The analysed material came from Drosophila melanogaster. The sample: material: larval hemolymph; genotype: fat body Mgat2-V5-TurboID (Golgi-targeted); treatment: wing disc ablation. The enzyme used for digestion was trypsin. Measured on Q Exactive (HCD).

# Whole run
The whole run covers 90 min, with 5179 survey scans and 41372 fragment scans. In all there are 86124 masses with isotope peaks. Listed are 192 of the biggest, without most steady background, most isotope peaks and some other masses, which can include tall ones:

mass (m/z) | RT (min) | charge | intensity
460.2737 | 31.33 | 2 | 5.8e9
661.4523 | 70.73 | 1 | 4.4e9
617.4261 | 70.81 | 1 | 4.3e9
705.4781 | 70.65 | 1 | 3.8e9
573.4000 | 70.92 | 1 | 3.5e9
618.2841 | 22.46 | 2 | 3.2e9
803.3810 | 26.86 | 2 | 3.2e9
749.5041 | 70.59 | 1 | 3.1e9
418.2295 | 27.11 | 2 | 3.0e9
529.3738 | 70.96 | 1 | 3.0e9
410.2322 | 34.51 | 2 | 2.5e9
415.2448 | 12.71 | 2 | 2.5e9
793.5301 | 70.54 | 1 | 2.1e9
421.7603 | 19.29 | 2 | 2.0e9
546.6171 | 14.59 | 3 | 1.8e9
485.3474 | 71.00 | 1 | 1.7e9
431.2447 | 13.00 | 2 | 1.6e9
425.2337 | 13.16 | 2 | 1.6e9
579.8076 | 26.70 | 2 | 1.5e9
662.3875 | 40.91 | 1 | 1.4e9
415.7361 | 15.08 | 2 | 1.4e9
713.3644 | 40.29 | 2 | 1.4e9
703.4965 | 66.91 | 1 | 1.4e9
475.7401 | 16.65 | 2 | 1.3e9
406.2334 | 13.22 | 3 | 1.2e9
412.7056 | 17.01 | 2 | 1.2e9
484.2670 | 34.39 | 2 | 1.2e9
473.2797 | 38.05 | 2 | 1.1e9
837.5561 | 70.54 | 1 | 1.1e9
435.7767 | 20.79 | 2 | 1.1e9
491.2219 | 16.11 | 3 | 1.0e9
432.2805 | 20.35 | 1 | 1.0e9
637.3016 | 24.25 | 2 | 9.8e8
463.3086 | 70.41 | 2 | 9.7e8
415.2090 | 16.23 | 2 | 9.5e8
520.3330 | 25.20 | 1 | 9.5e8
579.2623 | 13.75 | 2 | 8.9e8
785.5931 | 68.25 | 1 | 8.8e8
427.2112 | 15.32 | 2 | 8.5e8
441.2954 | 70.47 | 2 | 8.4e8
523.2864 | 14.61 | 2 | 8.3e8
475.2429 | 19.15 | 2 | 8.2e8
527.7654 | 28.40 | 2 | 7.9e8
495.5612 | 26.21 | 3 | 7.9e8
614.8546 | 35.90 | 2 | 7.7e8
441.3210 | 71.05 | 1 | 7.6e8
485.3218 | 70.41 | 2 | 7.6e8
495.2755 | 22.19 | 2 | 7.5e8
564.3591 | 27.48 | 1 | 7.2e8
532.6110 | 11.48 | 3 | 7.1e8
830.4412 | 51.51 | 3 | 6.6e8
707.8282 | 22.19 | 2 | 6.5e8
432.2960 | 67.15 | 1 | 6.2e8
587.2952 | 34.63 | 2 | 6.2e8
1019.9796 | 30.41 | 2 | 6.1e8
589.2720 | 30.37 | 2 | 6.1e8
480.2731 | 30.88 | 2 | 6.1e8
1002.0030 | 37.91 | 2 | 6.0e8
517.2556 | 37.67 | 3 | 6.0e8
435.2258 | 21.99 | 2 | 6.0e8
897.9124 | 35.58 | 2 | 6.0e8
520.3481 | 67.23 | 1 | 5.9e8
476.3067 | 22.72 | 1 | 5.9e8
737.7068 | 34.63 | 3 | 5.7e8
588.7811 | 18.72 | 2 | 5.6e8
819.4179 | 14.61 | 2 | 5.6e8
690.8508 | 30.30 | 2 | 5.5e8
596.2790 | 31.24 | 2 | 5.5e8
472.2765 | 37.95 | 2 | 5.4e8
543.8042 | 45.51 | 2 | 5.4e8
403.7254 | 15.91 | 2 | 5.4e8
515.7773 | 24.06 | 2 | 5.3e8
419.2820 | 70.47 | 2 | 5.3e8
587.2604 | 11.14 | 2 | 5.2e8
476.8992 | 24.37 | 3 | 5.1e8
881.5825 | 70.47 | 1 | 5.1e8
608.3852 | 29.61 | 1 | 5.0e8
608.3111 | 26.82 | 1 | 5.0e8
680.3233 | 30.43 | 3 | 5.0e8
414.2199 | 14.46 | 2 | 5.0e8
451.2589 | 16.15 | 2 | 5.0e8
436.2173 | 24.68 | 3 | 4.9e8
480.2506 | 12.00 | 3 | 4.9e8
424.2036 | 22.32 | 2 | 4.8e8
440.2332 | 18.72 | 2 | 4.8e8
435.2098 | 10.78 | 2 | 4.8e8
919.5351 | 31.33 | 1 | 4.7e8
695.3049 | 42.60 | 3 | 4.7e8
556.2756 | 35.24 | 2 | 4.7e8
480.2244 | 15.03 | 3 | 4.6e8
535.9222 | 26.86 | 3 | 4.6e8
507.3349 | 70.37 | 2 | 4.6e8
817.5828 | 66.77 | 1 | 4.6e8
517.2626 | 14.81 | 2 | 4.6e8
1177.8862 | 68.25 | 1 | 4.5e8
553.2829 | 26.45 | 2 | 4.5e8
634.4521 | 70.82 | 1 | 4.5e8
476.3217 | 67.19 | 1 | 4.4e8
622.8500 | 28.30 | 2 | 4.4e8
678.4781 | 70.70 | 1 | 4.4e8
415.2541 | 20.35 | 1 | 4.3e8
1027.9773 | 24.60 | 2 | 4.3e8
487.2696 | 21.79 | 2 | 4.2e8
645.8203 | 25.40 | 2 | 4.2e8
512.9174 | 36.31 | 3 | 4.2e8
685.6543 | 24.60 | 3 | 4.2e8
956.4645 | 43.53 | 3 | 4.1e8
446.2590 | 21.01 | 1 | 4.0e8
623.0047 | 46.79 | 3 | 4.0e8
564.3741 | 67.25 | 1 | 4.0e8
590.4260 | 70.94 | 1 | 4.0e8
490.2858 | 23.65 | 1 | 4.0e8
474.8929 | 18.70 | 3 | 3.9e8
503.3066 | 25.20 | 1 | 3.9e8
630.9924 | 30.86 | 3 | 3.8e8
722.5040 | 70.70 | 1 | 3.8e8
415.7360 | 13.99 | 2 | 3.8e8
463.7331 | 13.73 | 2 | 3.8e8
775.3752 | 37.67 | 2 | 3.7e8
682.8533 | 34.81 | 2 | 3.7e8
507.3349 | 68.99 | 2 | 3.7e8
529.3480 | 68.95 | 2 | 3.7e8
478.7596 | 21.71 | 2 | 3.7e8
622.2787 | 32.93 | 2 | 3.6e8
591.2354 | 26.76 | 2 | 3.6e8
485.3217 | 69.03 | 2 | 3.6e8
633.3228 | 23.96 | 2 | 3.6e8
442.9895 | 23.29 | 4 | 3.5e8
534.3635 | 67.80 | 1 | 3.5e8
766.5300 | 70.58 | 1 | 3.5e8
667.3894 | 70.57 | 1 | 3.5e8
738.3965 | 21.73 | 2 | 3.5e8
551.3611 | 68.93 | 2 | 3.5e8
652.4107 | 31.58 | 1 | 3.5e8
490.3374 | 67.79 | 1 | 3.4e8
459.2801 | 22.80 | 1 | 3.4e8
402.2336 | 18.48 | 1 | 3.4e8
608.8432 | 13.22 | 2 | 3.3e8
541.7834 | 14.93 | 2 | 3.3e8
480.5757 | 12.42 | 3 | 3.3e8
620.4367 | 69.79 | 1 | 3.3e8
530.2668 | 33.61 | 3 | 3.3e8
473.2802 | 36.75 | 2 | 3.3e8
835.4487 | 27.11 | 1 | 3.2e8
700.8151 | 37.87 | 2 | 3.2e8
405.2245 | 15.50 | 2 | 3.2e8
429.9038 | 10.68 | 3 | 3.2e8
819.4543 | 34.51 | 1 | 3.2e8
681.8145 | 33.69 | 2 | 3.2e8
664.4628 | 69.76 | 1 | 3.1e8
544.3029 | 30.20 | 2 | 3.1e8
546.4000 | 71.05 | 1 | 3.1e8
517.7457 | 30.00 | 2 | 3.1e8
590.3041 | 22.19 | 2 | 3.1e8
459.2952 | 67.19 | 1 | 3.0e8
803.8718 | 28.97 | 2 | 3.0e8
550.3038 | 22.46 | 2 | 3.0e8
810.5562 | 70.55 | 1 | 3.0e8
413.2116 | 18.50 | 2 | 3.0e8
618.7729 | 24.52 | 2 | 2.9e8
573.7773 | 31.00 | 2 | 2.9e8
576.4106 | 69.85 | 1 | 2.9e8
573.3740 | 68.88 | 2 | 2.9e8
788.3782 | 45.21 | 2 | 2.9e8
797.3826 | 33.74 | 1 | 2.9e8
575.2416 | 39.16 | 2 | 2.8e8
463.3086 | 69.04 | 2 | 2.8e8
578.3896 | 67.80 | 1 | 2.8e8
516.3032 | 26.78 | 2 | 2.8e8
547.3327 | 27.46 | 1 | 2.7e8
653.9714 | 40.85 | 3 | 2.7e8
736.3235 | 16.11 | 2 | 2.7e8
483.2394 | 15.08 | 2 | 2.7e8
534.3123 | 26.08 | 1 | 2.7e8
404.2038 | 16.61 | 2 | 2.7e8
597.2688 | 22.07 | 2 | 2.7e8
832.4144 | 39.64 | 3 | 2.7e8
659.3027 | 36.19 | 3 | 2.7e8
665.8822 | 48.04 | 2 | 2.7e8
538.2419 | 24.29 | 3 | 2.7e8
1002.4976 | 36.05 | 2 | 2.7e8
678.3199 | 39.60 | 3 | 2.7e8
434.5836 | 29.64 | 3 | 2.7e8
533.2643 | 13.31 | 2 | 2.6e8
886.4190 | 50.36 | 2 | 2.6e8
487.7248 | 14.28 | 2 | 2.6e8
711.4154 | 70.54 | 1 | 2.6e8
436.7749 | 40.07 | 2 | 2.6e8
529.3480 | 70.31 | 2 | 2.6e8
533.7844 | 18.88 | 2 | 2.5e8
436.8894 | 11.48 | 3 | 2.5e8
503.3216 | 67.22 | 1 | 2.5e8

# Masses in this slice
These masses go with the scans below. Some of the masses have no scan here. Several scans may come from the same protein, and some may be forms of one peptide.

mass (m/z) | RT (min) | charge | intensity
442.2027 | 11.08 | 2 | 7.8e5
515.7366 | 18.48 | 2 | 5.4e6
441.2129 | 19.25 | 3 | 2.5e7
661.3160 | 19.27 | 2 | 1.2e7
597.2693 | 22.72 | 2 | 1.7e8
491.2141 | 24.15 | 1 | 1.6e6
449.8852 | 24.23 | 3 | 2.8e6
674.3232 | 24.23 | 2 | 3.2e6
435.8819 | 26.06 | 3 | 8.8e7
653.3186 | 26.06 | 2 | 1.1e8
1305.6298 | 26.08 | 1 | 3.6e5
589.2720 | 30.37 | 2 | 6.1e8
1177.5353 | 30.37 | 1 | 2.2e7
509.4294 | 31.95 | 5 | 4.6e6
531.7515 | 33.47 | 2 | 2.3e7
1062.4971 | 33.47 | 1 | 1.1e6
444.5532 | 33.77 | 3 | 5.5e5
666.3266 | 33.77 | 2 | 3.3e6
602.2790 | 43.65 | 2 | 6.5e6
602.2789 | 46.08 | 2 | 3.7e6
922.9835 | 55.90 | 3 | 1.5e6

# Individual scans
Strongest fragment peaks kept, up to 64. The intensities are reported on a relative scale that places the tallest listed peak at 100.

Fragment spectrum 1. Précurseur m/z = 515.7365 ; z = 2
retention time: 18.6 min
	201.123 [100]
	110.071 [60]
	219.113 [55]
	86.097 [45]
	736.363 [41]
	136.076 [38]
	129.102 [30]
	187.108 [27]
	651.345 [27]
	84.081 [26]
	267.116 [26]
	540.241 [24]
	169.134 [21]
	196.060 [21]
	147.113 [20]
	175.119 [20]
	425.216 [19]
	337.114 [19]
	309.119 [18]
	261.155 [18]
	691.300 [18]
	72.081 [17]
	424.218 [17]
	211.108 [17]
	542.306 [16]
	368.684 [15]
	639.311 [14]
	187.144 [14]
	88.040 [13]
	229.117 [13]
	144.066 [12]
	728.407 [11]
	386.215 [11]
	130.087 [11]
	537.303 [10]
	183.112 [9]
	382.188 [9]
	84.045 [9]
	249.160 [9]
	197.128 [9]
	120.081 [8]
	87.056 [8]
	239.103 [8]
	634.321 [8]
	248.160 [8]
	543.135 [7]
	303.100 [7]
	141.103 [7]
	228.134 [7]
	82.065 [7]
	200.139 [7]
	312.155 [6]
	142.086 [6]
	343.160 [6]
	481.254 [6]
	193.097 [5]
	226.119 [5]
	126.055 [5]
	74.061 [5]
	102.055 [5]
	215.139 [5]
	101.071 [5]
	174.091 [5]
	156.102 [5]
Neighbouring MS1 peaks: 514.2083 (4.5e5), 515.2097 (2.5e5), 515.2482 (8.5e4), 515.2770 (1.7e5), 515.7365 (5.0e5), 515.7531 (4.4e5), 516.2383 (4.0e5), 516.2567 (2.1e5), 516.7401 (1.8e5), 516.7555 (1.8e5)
Identified fragments:
175.119: y1 +R
425.216: y3 +YS
540.241: y4 +D
639.311: y5 +V
736.363: y6 +P
368.684: y6(2+)
267.116: a2
312.155: int. PVD
72.081: V immonium
88.040: D immonium
136.076: Y immonium
ID: YMPVDYSR
Estimated probability: 0.99

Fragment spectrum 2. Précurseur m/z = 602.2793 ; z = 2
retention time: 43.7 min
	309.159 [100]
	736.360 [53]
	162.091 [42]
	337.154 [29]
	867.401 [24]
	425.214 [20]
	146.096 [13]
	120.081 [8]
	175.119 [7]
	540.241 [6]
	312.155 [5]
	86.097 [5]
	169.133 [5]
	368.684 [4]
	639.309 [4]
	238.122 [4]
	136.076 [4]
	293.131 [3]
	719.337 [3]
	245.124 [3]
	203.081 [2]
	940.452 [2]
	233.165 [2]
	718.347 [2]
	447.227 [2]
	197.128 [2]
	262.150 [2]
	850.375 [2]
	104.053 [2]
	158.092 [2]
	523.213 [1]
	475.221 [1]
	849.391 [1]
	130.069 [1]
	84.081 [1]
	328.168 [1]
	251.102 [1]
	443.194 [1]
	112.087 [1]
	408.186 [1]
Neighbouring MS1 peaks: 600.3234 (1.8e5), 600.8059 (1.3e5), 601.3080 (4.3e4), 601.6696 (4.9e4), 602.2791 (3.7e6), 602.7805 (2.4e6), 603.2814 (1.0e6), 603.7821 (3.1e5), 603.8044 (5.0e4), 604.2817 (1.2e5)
Relative to scan 1, this peptide measures about 173.09 Da heavier. Shared peaks include that scan's y1, y3, y4, y5, y6 and y6(2+).
Identified fragments:
175.119: y1 +R
262.150: y2 +S
425.214: y3 +Y
540.241: y4 +D
639.309: y5 +V
736.360: y6 +P
368.684: y6(2+)
867.401: y7 +M
337.154: b2 +(+26)-FY
158.092: y1-NH3
245.124: y2-NH3
408.186: y3-NH3
523.213: y4-NH3
718.347: y6-H2O
719.337: y6-NH3
849.391: y7-H2O
850.375: y7-NH3
146.096: a1
309.159: a2
169.133: int. PV-CO
197.128: int. PV
251.102: int. YS
312.155: int. PVD
328.168: int. MPV
443.194: int. MPVD
475.221: int. PVDY
104.053: M immonium
112.087: R-NH3 immonium
120.081: F immonium
136.076: Y immonium
ID: (+26)-FYMPVDYSR
Estimated probability: 0.85

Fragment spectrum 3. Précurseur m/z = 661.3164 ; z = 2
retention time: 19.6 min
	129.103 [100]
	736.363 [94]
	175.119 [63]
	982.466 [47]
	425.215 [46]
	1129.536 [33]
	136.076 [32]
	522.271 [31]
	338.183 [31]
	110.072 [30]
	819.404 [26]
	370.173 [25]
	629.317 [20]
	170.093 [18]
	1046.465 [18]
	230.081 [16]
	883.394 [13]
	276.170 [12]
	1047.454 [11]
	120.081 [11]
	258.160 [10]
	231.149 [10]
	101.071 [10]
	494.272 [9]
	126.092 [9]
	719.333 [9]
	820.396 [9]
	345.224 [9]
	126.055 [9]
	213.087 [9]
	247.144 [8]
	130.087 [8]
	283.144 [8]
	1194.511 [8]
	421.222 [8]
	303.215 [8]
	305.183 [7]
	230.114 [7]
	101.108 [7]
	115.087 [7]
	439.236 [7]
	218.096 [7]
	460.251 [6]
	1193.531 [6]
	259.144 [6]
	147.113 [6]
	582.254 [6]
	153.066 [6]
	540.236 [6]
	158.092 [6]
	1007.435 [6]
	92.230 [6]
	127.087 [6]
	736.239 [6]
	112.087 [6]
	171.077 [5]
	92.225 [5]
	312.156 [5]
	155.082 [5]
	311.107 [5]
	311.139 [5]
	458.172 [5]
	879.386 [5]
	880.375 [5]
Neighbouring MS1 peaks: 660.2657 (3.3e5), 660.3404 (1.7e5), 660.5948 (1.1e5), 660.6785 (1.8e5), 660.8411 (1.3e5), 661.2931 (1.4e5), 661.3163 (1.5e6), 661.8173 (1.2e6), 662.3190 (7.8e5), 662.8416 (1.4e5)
Compared with scan 1, the neutral mass is about 291.16 Da heavier. The peaks in common include that scan's y1, y3, y4 and y6.
Identified fragments:
175.119: y1 +R
425.215: y3 +YS
540.236: y4 +D
736.363: y6 +PV
883.394: y7 +M(ox)
1046.465: y8 +Y
1193.531: y9 +F
276.170: b2 +KF
439.236: b3 +Y
158.092: y1-NH3
719.333: y6-NH3
819.404: y7-CH4SO
982.466: y8-CH4SO
1129.536: y9-CH4SO
258.160: b2-H2O
259.144: b2-NH3
421.222: b3-H2O
522.271: b4-CH4SO
101.108: a1
629.317: precursor-CH4SO(2+)
312.156: int. PVD
458.172: int. FYM(ox)
112.087: R-NH3 immonium
120.081: F immonium
136.076: Y immonium
ID: KFYM(ox)PVDYSR
Estimated probability: 0.98

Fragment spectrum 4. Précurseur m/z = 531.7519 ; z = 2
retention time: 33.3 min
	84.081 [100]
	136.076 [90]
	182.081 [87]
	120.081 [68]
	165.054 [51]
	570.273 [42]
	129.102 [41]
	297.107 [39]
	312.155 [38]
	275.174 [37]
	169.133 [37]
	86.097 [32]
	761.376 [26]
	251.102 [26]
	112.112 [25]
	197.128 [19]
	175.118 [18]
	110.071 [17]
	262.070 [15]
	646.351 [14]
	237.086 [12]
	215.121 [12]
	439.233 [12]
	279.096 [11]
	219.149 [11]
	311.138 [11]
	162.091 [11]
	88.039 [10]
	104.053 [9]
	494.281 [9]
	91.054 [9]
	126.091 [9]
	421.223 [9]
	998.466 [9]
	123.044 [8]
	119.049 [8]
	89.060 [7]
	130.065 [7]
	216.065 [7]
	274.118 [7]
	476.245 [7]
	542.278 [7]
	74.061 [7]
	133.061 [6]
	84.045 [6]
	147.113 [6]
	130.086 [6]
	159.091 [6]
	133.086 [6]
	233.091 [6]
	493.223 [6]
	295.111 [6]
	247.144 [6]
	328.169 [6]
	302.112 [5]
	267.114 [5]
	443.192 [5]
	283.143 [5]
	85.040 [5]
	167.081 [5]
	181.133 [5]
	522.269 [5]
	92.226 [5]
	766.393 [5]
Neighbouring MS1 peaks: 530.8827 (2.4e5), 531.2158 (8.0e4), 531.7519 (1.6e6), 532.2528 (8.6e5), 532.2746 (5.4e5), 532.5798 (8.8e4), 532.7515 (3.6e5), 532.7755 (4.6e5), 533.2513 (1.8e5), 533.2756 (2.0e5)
Identified fragments:
182.081: y1 +Y
297.107: y2 +D
493.223: y4 +PV
439.233: b3 +KFY
570.273: b4 +M
766.393: b6 +PV
279.096: y2-H2O
421.223: b3-H2O
542.278: a4
312.155: int. PVD
328.169: int. MPV
443.192: int. MPVD
84.081: K-NH3 immonium
88.039: D immonium
104.053: M immonium
120.081: F immonium
136.076: Y immonium
ID: KFYMPVDY
Estimated probability: 0.95

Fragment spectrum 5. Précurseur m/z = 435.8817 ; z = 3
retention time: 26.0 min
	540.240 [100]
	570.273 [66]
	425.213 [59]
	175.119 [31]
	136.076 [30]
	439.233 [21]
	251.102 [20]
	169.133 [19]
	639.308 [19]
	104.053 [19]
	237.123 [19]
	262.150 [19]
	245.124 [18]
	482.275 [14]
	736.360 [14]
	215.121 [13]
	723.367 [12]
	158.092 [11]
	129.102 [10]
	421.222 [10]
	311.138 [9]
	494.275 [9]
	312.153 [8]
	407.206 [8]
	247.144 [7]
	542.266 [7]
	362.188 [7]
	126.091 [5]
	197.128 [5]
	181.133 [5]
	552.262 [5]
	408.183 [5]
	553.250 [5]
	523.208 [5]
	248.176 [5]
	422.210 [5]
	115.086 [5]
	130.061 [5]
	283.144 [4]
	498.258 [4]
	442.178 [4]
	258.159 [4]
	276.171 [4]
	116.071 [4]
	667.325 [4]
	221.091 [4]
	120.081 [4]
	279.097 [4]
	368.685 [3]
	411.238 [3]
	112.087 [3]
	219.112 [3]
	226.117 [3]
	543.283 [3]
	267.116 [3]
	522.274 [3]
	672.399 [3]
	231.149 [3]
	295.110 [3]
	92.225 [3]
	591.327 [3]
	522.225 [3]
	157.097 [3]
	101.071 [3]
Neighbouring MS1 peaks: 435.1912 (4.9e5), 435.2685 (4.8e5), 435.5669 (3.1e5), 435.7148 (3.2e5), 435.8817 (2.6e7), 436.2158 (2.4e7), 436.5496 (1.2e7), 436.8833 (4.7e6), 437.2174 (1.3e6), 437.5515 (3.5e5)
Compared with scan 3, this peptide measures about 15.99 Da lighter. The peaks in common include scan 3's b2, b3, y1, y3, y4 and y6.
Identified fragments:
175.119: y1 +R
262.150: y2 +S
425.213: y3 +Y
540.240: y4 +D
639.308: y5 +V
736.360: y6 +P
368.685: y6(2+)
276.171: b2 +KF
439.233: b3 +Y
570.273: b4 +M
667.325: b5 +P
158.092: y1-NH3
245.124: y2-NH3
407.206: y3-H2O
408.183: y3-NH3
522.225: y4-H2O
523.208: y4-NH3
258.159: b2-H2O
421.222: b3-H2O
422.210: b3-NH3
552.262: b4-H2O
553.250: b4-NH3
248.176: a2
411.238: a3
169.133: int. PV-CO
197.128: int. PV
251.102: int. YS
267.116: int. YM-CO
279.097: int. DY
283.144: int. FY-CO
295.110: int. YM
311.138: int. FY
312.153: int. PVD
442.178: int. FYM
104.053: M immonium
112.087: R-NH3 immonium
120.081: F immonium
136.076: Y immonium
ID: KFYMPVDYSR
Estimated probability: 0.99

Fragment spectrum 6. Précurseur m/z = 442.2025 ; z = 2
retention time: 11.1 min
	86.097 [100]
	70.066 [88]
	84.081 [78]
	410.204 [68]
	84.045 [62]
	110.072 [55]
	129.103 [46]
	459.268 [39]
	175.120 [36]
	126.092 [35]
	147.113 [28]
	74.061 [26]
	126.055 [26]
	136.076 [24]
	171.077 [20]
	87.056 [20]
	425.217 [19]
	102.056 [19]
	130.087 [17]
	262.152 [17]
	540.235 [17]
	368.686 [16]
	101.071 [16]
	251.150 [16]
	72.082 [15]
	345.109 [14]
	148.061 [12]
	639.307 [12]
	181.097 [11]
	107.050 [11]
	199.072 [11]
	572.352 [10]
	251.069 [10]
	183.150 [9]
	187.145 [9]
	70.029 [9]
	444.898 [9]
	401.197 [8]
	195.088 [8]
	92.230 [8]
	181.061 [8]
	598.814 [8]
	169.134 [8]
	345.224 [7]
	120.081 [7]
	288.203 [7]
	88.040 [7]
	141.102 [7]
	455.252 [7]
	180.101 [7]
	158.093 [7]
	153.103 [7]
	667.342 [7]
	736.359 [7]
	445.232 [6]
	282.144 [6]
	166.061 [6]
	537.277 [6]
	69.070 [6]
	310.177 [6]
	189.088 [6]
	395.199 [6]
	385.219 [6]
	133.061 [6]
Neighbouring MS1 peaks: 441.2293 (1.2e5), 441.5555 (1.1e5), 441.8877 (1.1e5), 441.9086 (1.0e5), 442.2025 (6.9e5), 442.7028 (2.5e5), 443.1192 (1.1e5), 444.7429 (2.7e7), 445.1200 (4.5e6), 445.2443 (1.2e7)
Against scan 3, this peptide measures about 438.23 Da lighter. The peaks in common include scan 3's y1, y3, y4 and y6.
Identified fragments:
175.120: y1 +R
262.152: y2 +S
425.217: y3 +Y
540.235: y4 +D
639.307: y5 +V
736.359: y6 +P
368.686: y6(2+)
158.093: y1-NH3
181.097: b2-CH4SO
410.204: precursor-CH4SO(2+)
70.066: P immonium
72.082: V immonium
88.040: D immonium
136.076: Y immonium
ID: M(ox)PVDYSR
Estimated probability: 0.95

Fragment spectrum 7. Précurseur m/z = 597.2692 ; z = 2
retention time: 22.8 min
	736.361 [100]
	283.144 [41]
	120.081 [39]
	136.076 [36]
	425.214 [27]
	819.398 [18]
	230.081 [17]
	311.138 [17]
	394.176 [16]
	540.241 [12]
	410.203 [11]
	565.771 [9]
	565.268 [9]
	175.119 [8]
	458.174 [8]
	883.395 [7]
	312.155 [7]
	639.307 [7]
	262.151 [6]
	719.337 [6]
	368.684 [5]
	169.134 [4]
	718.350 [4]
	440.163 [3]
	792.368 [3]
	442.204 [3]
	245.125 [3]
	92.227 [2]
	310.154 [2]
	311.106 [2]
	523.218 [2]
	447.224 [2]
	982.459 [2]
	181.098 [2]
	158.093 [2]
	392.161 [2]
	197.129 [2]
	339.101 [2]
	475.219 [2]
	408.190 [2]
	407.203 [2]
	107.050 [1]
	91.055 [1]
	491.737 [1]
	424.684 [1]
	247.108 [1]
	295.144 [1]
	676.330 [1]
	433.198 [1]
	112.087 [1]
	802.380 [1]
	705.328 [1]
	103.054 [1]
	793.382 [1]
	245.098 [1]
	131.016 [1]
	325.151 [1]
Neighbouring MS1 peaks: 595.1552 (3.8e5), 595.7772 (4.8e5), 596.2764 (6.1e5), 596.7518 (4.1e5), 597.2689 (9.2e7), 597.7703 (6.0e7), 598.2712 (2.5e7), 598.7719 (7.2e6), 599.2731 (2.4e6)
Compared with scan 3, the neutral mass is about 128.09 Da lighter. The peaks in common include scan 3's y1, y3, y4, y6 and y7. Moved by the same mass: scan 3's b3 to 311.138 (b2 here).
Identified fragments:
175.119: y1 +R
262.151: y2 +S
425.214: y3 +Y
540.241: y4 +D
639.307: y5 +V
736.361: y6 +P
368.684: y6(2+)
883.395: y7 +M(ox)
442.204: y7(2+)
311.138: b2 +FY
458.174: b3 +M(ox)
158.093: y1-NH3
245.125: y2-NH3
407.203: y3-H2O
408.190: y3-NH3
523.218: y4-NH3
718.350: y6-H2O
719.337: y6-NH3
819.398: y7-CH4SO
410.203: y7-CH4SO(2+)
433.198: y7-H2O(2+)
982.459: y8-CH4SO
394.176: b3-CH4SO
440.163: b3-H2O
705.328: b6-CH4SO
283.144: a2
565.268: precursor-CH4SO(2+)
169.134: int. PV-CO
197.129: int. PV
311.106: int. YM(ox)
312.155: int. PVD
475.219: int. PVDY
112.087: R-NH3 immonium
120.081: F immonium
136.076: Y immonium
565.771: precursor-CH4SO(2+)+i
ID: FYM(ox)PVDYSR
Estimated probability: 0.99

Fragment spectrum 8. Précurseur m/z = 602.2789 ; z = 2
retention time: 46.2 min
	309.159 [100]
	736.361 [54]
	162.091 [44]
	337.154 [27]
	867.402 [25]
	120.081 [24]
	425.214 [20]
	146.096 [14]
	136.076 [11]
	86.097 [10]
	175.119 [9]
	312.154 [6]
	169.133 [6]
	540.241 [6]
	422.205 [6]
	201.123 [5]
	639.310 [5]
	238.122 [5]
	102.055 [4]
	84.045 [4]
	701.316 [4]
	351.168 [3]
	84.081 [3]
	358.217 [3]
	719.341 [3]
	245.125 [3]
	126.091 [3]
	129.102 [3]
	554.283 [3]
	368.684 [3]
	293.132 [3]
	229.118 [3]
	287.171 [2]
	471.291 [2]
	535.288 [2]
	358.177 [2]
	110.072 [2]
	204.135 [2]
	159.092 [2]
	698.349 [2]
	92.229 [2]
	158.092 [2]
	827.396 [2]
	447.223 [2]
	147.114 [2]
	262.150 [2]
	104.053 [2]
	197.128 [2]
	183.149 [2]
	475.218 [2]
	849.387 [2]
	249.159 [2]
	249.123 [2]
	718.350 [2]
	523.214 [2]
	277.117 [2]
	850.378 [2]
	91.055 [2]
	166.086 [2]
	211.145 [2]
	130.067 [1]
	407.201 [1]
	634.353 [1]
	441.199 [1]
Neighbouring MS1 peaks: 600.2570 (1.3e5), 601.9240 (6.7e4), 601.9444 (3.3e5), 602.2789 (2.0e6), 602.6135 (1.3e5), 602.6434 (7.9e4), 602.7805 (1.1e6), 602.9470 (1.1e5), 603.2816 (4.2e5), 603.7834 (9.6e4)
Same precursor as scan 2, but 2 min later. Shared peaks include that scan's y1, y2, y3, y4, y5, y6, y6(2+) and y7.
Identified fragments:
175.119: y1 +R
262.150: y2 +S
425.214: y3 +Y
540.241: y4 +D
639.310: y5 +V
736.361: y6 +P
368.684: y6(2+)
867.402: y7 +M
337.154: b2 +(+26)-FY
158.092: y1-NH3
245.125: y2-NH3
407.201: y3-H2O
523.214: y4-NH3
718.350: y6-H2O
719.341: y6-NH3
849.387: y7-H2O
850.378: y7-NH3
146.096: a1
309.159: a2
169.133: int. PV-CO
197.128: int. PV
312.154: int. PVD
475.218: int. PVDY
104.053: M immonium
120.081: F immonium
136.076: Y immonium
ID: (+26)-FYMPVDYSR
Estimated probability: 0.85

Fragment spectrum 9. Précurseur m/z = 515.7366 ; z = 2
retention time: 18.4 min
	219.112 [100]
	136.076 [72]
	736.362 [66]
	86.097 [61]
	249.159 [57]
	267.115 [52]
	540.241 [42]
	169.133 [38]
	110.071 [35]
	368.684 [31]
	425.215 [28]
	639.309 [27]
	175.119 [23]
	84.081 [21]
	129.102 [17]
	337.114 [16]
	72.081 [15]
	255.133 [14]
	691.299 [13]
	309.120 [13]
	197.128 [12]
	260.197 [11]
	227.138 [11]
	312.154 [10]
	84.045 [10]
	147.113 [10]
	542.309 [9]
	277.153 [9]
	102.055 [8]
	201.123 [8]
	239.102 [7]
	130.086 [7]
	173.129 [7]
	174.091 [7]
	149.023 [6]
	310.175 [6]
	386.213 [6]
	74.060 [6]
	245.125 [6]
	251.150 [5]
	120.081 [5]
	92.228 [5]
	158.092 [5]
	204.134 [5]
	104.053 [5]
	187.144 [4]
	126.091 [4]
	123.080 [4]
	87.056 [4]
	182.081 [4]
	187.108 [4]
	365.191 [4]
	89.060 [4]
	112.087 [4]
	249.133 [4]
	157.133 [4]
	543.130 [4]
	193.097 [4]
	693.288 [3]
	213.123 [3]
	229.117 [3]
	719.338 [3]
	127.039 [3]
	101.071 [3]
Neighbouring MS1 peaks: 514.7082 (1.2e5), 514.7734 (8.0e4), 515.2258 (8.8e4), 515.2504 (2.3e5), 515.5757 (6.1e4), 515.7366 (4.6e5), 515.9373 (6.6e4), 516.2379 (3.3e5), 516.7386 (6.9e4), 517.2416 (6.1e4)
Same precursor as scan 1 and at about the same time. Shared peaks include scan 1's y1, y3, y4, y5, y6 and y6(2+).
Identified fragments:
175.119: y1 +R
425.215: y3 +YS
540.241: y4 +D
639.309: y5 +V
736.362: y6 +P
368.684: y6(2+)
158.092: y1-NH3
245.125: y2-NH3
719.338: y6-NH3
267.115: a2
312.154: int. PVD
72.081: V immonium
104.053: M immonium
112.087: R-NH3 immonium
136.076: Y immonium
ID: YMPVDYSR
Estimated probability: 0.99

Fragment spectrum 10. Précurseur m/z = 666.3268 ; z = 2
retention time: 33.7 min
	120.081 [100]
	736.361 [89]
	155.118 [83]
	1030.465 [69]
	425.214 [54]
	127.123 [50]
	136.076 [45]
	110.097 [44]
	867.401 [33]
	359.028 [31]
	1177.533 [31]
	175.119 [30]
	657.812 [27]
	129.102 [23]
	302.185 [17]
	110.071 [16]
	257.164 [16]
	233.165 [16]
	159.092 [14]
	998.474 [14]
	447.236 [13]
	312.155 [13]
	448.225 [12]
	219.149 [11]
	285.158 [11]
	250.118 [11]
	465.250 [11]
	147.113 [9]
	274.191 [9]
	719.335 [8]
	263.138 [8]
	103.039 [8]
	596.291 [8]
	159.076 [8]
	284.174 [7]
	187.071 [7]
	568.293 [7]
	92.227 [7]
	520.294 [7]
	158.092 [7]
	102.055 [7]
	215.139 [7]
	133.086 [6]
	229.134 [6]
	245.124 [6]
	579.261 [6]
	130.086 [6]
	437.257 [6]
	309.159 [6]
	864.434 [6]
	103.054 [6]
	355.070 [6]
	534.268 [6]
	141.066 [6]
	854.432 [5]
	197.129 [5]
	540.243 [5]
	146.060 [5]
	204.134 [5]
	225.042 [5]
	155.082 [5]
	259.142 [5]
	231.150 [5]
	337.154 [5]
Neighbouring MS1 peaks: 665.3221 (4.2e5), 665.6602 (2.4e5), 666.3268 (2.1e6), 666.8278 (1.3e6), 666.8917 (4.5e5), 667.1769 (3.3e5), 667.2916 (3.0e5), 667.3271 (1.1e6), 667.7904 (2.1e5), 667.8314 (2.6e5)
Against scan 5, this peptide measures about 26.02 Da heavier. Recurring here: that scan's y1, y3, y4 and y6. Moved by the same mass: scan 5's b2 to 302.185, b3 to 465.250, b4 to 596.291.
Identified fragments:
175.119: y1 +R
425.214: y3 +YS
540.243: y4 +D
736.361: y6 +PV
867.401: y7 +M
1030.465: y8 +Y
1177.533: y9 +F
155.118: b1 +(+26)-K
302.185: b2 +F
465.250: b3 +Y
596.291: b4 +M
158.092: y1-NH3
245.124: y2-NH3
719.335: y6-NH3
284.174: b2-H2O
285.158: b2-NH3
447.236: b3-H2O
448.225: b3-NH3
127.123: a1
274.191: a2
437.257: a3
568.293: a4
657.812: precursor-NH3(2+)
197.129: int. PV
312.155: int. PVD
120.081: F immonium
136.076: Y immonium
ID: (+26)-KFYMPVDYSR
Estimated probability: 0.90

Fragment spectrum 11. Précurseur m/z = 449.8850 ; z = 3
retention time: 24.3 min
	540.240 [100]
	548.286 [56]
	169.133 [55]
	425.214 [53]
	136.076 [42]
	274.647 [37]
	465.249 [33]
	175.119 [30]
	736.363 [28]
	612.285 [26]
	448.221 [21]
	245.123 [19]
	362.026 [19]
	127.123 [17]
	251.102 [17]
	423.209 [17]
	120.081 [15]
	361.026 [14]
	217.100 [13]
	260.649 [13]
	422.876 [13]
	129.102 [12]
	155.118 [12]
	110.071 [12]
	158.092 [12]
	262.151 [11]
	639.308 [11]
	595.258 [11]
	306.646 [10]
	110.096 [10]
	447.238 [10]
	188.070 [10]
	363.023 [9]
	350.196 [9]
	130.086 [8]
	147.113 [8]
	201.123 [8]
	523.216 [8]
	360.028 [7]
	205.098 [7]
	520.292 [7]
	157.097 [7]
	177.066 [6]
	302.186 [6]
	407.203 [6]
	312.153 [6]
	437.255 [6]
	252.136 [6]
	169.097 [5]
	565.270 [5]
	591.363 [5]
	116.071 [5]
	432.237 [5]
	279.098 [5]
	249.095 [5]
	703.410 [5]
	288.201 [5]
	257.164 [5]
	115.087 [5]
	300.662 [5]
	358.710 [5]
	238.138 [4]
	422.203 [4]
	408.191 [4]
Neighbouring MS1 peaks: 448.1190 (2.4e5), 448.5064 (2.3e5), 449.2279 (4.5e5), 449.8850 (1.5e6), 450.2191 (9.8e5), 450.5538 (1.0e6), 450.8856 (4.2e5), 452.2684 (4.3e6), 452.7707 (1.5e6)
Relative to scan 10, this peptide measures about 15.99 Da heavier. Shared peaks include that scan's b1, b2, b3, y1, y3, y4 and y6. Moved by the same mass: scan 10's b4 to 612.285.
Identified fragments:
175.119: y1 +R
262.151: y2 +S
425.214: y3 +Y
540.240: y4 +D
639.308: y5 +V
736.363: y6 +P
155.118: b1 +(+26)-K
302.186: b2 +F
465.249: b3 +Y
612.285: b4 +M(ox)
306.646: b4(2+)
158.092: y1-NH3
245.123: y2-NH3
407.203: y3-H2O
408.191: y3-NH3
523.216: y4-NH3
447.238: b3-H2O
448.221: b3-NH3
548.286: b4-CH4SO
595.258: b4-NH3
127.123: a1
437.255: a3
251.102: int. YS
279.098: int. DY
312.153: int. PVD
120.081: F immonium
136.076: Y immonium
ID: (+26)-KFYM(ox)PVDYSR
Estimated probability: 0.90

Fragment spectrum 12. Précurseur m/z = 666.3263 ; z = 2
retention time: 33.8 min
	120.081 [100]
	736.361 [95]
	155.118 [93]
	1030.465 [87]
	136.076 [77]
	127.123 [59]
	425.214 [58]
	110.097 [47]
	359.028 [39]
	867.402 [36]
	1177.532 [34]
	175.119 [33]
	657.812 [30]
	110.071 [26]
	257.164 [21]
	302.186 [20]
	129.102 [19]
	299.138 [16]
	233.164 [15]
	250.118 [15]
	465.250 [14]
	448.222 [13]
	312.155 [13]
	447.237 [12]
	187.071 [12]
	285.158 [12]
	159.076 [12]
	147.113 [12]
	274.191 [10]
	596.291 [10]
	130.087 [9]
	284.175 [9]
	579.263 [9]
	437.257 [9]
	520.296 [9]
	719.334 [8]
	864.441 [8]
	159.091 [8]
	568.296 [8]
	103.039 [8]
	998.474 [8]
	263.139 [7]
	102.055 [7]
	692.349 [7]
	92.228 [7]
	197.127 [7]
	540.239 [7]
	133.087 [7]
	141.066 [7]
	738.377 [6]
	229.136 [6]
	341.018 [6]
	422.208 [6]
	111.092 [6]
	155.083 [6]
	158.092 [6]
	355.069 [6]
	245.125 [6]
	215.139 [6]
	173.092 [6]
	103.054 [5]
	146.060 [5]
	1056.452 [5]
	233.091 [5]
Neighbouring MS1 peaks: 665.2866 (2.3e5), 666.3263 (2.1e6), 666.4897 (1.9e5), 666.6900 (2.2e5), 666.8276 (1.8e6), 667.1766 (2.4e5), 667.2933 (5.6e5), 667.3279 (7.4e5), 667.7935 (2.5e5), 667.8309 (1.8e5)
Same precursor as scan 10 and at about the same time. The peaks in common include scan 10's b4, y1, y3, y4, y6, y7, y8 and y9.
Identified fragments:
175.119: y1 +R
425.214: y3 +YS
540.239: y4 +D
736.361: y6 +PV
867.402: y7 +M
1030.465: y8 +Y
1177.532: y9 +F
155.118: b1 +(+26)-K
302.186: b2 +F
465.250: b3 +Y
596.291: b4 +M
158.092: y1-NH3
245.125: y2-NH3
719.334: y6-NH3
284.175: b2-H2O
285.158: b2-NH3
447.237: b3-H2O
448.222: b3-NH3
127.123: a1
274.191: a2
437.257: a3
568.296: a4
657.812: precursor-NH3(2+)
197.127: int. PV
312.155: int. PVD
120.081: F immonium
136.076: Y immonium
ID: (+26)-KFYMPVDYSR
Estimated probability: 0.90

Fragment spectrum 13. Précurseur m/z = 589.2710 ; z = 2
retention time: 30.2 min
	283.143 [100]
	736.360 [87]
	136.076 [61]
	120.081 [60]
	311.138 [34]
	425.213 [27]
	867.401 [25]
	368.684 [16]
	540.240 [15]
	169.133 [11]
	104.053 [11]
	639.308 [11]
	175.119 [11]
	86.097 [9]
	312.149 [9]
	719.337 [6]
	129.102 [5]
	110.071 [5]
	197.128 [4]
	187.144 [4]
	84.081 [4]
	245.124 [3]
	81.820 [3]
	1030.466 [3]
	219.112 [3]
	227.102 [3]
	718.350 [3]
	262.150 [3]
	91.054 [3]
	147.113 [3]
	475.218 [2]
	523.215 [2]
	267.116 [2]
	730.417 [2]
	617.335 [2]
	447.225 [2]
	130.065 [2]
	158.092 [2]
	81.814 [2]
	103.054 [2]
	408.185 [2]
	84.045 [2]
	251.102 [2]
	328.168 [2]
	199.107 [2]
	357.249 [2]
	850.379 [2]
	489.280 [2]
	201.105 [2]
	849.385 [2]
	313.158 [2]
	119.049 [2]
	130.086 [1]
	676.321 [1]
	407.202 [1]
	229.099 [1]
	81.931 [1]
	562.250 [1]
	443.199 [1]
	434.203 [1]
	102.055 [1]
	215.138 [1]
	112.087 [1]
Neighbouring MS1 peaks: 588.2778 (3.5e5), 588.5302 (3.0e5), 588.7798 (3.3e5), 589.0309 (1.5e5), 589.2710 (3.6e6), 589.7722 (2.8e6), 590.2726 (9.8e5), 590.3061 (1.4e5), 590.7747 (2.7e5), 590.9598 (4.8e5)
Relative to scan 7, the neutral mass is about 16.00 Da lighter. Recurring here: that scan's b2, y1, y2, y3, y4, y5, y6 and y6(2+). Shifted by that mass, divided by the ion's charge: that scan's y7 to 867.401, y7(2+) to 434.203.
Identified fragments:
175.119: y1 +R
262.150: y2 +S
425.213: y3 +Y
540.240: y4 +D
639.308: y5 +V
736.360: y6 +P
368.684: y6(2+)
867.401: y7 +M
434.203: y7(2+)
1030.466: y8 +Y
311.138: b2 +FY
158.092: y1-NH3
245.124: y2-NH3
407.202: y3-H2O
408.185: y3-NH3
523.215: y4-NH3
718.350: y6-H2O
719.337: y6-NH3
849.385: y7-H2O
850.379: y7-NH3
283.143: a2
169.133: int. PV-CO
197.128: int. PV
201.105: int. MP-CO
229.099: int. MP
251.102: int. YS
328.168: int. MPV
475.218: int. PVDY
562.250: int. PVDYS
104.053: M immonium
112.087: R-NH3 immonium
120.081: F immonium
136.076: Y immonium
ID: FYMPVDYSR
Estimated probability: 0.99

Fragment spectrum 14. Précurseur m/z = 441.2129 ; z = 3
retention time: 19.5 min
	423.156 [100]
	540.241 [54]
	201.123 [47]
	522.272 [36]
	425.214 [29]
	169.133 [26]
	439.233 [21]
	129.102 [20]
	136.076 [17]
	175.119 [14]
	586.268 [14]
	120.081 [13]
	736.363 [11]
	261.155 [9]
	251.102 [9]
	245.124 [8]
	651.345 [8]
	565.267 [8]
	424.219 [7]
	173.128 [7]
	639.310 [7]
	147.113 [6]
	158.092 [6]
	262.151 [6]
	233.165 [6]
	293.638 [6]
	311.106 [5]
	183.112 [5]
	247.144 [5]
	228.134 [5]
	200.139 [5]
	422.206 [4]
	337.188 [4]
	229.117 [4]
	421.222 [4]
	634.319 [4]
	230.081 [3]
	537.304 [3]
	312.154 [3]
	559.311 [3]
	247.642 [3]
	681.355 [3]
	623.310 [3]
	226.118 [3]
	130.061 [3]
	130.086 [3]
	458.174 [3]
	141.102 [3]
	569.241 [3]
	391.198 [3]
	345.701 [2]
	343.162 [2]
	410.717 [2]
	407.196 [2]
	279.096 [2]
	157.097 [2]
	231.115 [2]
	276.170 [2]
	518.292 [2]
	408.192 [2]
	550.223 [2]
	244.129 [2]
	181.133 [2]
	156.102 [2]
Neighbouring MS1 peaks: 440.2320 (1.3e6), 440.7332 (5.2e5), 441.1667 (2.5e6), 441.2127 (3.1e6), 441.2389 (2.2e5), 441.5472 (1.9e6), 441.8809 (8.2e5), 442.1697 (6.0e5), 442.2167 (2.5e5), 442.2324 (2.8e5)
The same neutral mass as scan 3, at another charge and at about the same time. Shared peaks include that scan's b2, b3, y1, y3, y4 and y6.
Identified fragments:
175.119: y1 +R
262.151: y2 +S
425.214: y3 +Y
540.241: y4 +D
639.310: y5 +V
736.363: y6 +P
276.170: b2 +KF
439.233: b3 +Y
586.268: b4 +M(ox)
293.638: b4(2+)
158.092: y1-NH3
245.124: y2-NH3
421.222: b3-H2O
422.206: b3-NH3
522.272: b4-CH4SO
569.241: b4-NH3
312.154: int. PVD
458.174: int. FYM(ox)
120.081: F immonium
136.076: Y immonium
ID: KFYM(ox)PVDYSR
Estimated probability: 0.99

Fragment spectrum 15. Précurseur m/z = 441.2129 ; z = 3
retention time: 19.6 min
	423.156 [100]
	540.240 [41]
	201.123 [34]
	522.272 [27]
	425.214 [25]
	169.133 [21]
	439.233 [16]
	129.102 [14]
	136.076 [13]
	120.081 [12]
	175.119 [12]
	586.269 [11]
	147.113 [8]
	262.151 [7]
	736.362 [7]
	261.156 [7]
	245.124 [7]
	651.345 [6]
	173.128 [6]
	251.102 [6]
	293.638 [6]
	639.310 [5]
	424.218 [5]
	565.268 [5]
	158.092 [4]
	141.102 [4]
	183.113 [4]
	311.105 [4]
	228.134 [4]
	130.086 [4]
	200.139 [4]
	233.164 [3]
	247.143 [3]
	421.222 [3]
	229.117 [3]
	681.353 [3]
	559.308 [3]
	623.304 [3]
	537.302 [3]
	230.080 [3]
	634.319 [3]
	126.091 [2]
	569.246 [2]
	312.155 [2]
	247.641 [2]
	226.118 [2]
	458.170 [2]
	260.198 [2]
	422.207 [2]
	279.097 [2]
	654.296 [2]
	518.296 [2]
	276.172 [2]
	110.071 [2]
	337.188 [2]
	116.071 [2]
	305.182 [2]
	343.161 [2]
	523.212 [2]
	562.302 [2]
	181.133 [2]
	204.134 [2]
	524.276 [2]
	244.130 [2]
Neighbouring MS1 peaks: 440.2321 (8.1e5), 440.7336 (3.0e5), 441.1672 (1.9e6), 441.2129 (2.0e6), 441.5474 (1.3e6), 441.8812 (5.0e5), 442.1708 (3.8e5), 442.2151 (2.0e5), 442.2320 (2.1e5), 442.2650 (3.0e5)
The same precursor as scan 14 and at about the same time. The peaks in common include that scan's b4, b4(2+), y1, y2, y3, y4, y5 and y6.
Identified fragments:
175.119: y1 +R
262.151: y2 +S
425.214: y3 +Y
540.240: y4 +D
639.310: y5 +V
736.362: y6 +P
276.172: b2 +KF
439.233: b3 +Y
586.269: b4 +M(ox)
293.638: b4(2+)
158.092: y1-NH3
245.124: y2-NH3
523.212: y4-NH3
421.222: b3-H2O
422.207: b3-NH3
522.272: b4-CH4SO
569.246: b4-NH3
312.155: int. PVD
120.081: F immonium
136.076: Y immonium
ID: KFYM(ox)PVDYSR
Estimated probability: 0.99

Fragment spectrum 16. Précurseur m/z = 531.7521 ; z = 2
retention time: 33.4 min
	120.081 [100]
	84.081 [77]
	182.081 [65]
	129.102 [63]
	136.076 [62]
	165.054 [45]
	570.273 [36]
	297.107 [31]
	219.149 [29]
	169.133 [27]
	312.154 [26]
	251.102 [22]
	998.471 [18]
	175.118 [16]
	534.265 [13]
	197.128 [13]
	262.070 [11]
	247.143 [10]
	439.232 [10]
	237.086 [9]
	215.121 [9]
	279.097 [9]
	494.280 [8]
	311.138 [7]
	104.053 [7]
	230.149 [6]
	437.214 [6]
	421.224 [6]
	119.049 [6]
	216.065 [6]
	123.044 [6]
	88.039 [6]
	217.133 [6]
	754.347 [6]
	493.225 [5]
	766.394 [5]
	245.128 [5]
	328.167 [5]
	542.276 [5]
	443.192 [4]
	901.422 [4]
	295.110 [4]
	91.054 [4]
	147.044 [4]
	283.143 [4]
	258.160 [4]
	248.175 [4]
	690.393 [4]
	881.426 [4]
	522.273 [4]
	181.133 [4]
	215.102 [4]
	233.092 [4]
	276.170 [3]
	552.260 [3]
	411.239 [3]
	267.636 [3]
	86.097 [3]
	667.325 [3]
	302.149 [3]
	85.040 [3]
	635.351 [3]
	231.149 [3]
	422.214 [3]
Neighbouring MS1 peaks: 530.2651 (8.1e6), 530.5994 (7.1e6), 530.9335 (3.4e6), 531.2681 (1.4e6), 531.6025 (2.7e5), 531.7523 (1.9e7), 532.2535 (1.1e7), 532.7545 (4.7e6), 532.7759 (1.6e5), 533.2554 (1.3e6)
The same precursor as scan 4 and at about the same time. The peaks in common include scan 4's b3, b4, b6, y1, y2 and y4.
Identified fragments:
182.081: y1 +Y
297.107: y2 +D
493.225: y4 +PV
276.170: b2 +KF
439.232: b3 +Y
570.273: b4 +M
667.325: b5 +P
766.394: b6 +V
881.426: b7 +D
279.097: y2-H2O
258.160: b2-H2O
421.224: b3-H2O
552.260: b4-H2O
248.175: a2
411.239: a3
542.276: a4
169.133: int. PV-CO
197.128: int. PV
215.102: int. VD
283.143: int. FY-CO
295.110: int. YM
311.138: int. FY
312.154: int. PVD
328.167: int. MPV
443.192: int. MPVD
84.081: K-NH3 immonium
88.039: D immonium
104.053: M immonium
120.081: F immonium
136.076: Y immonium
ID: KFYMPVDY
Estimated probability: 0.99

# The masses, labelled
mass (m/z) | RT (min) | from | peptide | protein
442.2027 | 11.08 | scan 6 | M(ox)PVDYSR | Lsp1alpha
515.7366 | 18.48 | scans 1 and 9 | YMPVDYSR | Lsp1alpha
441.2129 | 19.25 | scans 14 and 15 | KFYM(ox)PVDYSR | Lsp1alpha
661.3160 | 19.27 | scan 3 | KFYM(ox)PVDYSR | Lsp1alpha
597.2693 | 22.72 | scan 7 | FYM(ox)PVDYSR | Lsp1alpha
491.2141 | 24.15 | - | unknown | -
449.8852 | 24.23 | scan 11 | (+26)-KFYM(ox)PVDYSR | Lsp1alpha
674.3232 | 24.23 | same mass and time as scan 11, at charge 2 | (+26)-KFYM(ox)PVDYSR | Lsp1alpha
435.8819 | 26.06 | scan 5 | KFYMPVDYSR | Lsp1alpha
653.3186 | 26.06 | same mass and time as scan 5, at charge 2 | KFYMPVDYSR | Lsp1alpha
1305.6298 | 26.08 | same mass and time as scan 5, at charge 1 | KFYMPVDYSR | Lsp1alpha
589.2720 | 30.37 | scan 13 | FYMPVDYSR | Lsp1alpha
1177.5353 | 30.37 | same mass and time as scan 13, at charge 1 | FYMPVDYSR | Lsp1alpha
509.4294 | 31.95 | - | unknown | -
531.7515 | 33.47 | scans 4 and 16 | KFYMPVDY | Lsp1alpha (or a close relative)
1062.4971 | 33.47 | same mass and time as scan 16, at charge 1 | KFYMPVDY | Lsp1alpha (or a close relative)
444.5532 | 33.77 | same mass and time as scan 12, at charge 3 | (+26)-KFYMPVDYSR | Lsp1alpha
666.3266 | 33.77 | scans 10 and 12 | (+26)-KFYMPVDYSR | Lsp1alpha
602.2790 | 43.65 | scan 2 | (+26)-FYMPVDYSR | Lsp1alpha
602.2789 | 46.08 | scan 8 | (+26)-FYMPVDYSR | Lsp1alpha
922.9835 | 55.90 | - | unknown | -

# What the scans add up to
- Scans 1, 2, 3, 4, 5, 6, 7, 8, 9, 10, 11, 12, 13, 14, 15 and 16: 5 peptides of Larval serum protein 1 alpha chain (Lsp1alpha, P11995). These scans cover residues 294-303 of its 816 residues. 1 of the peptides could also come from a close relative.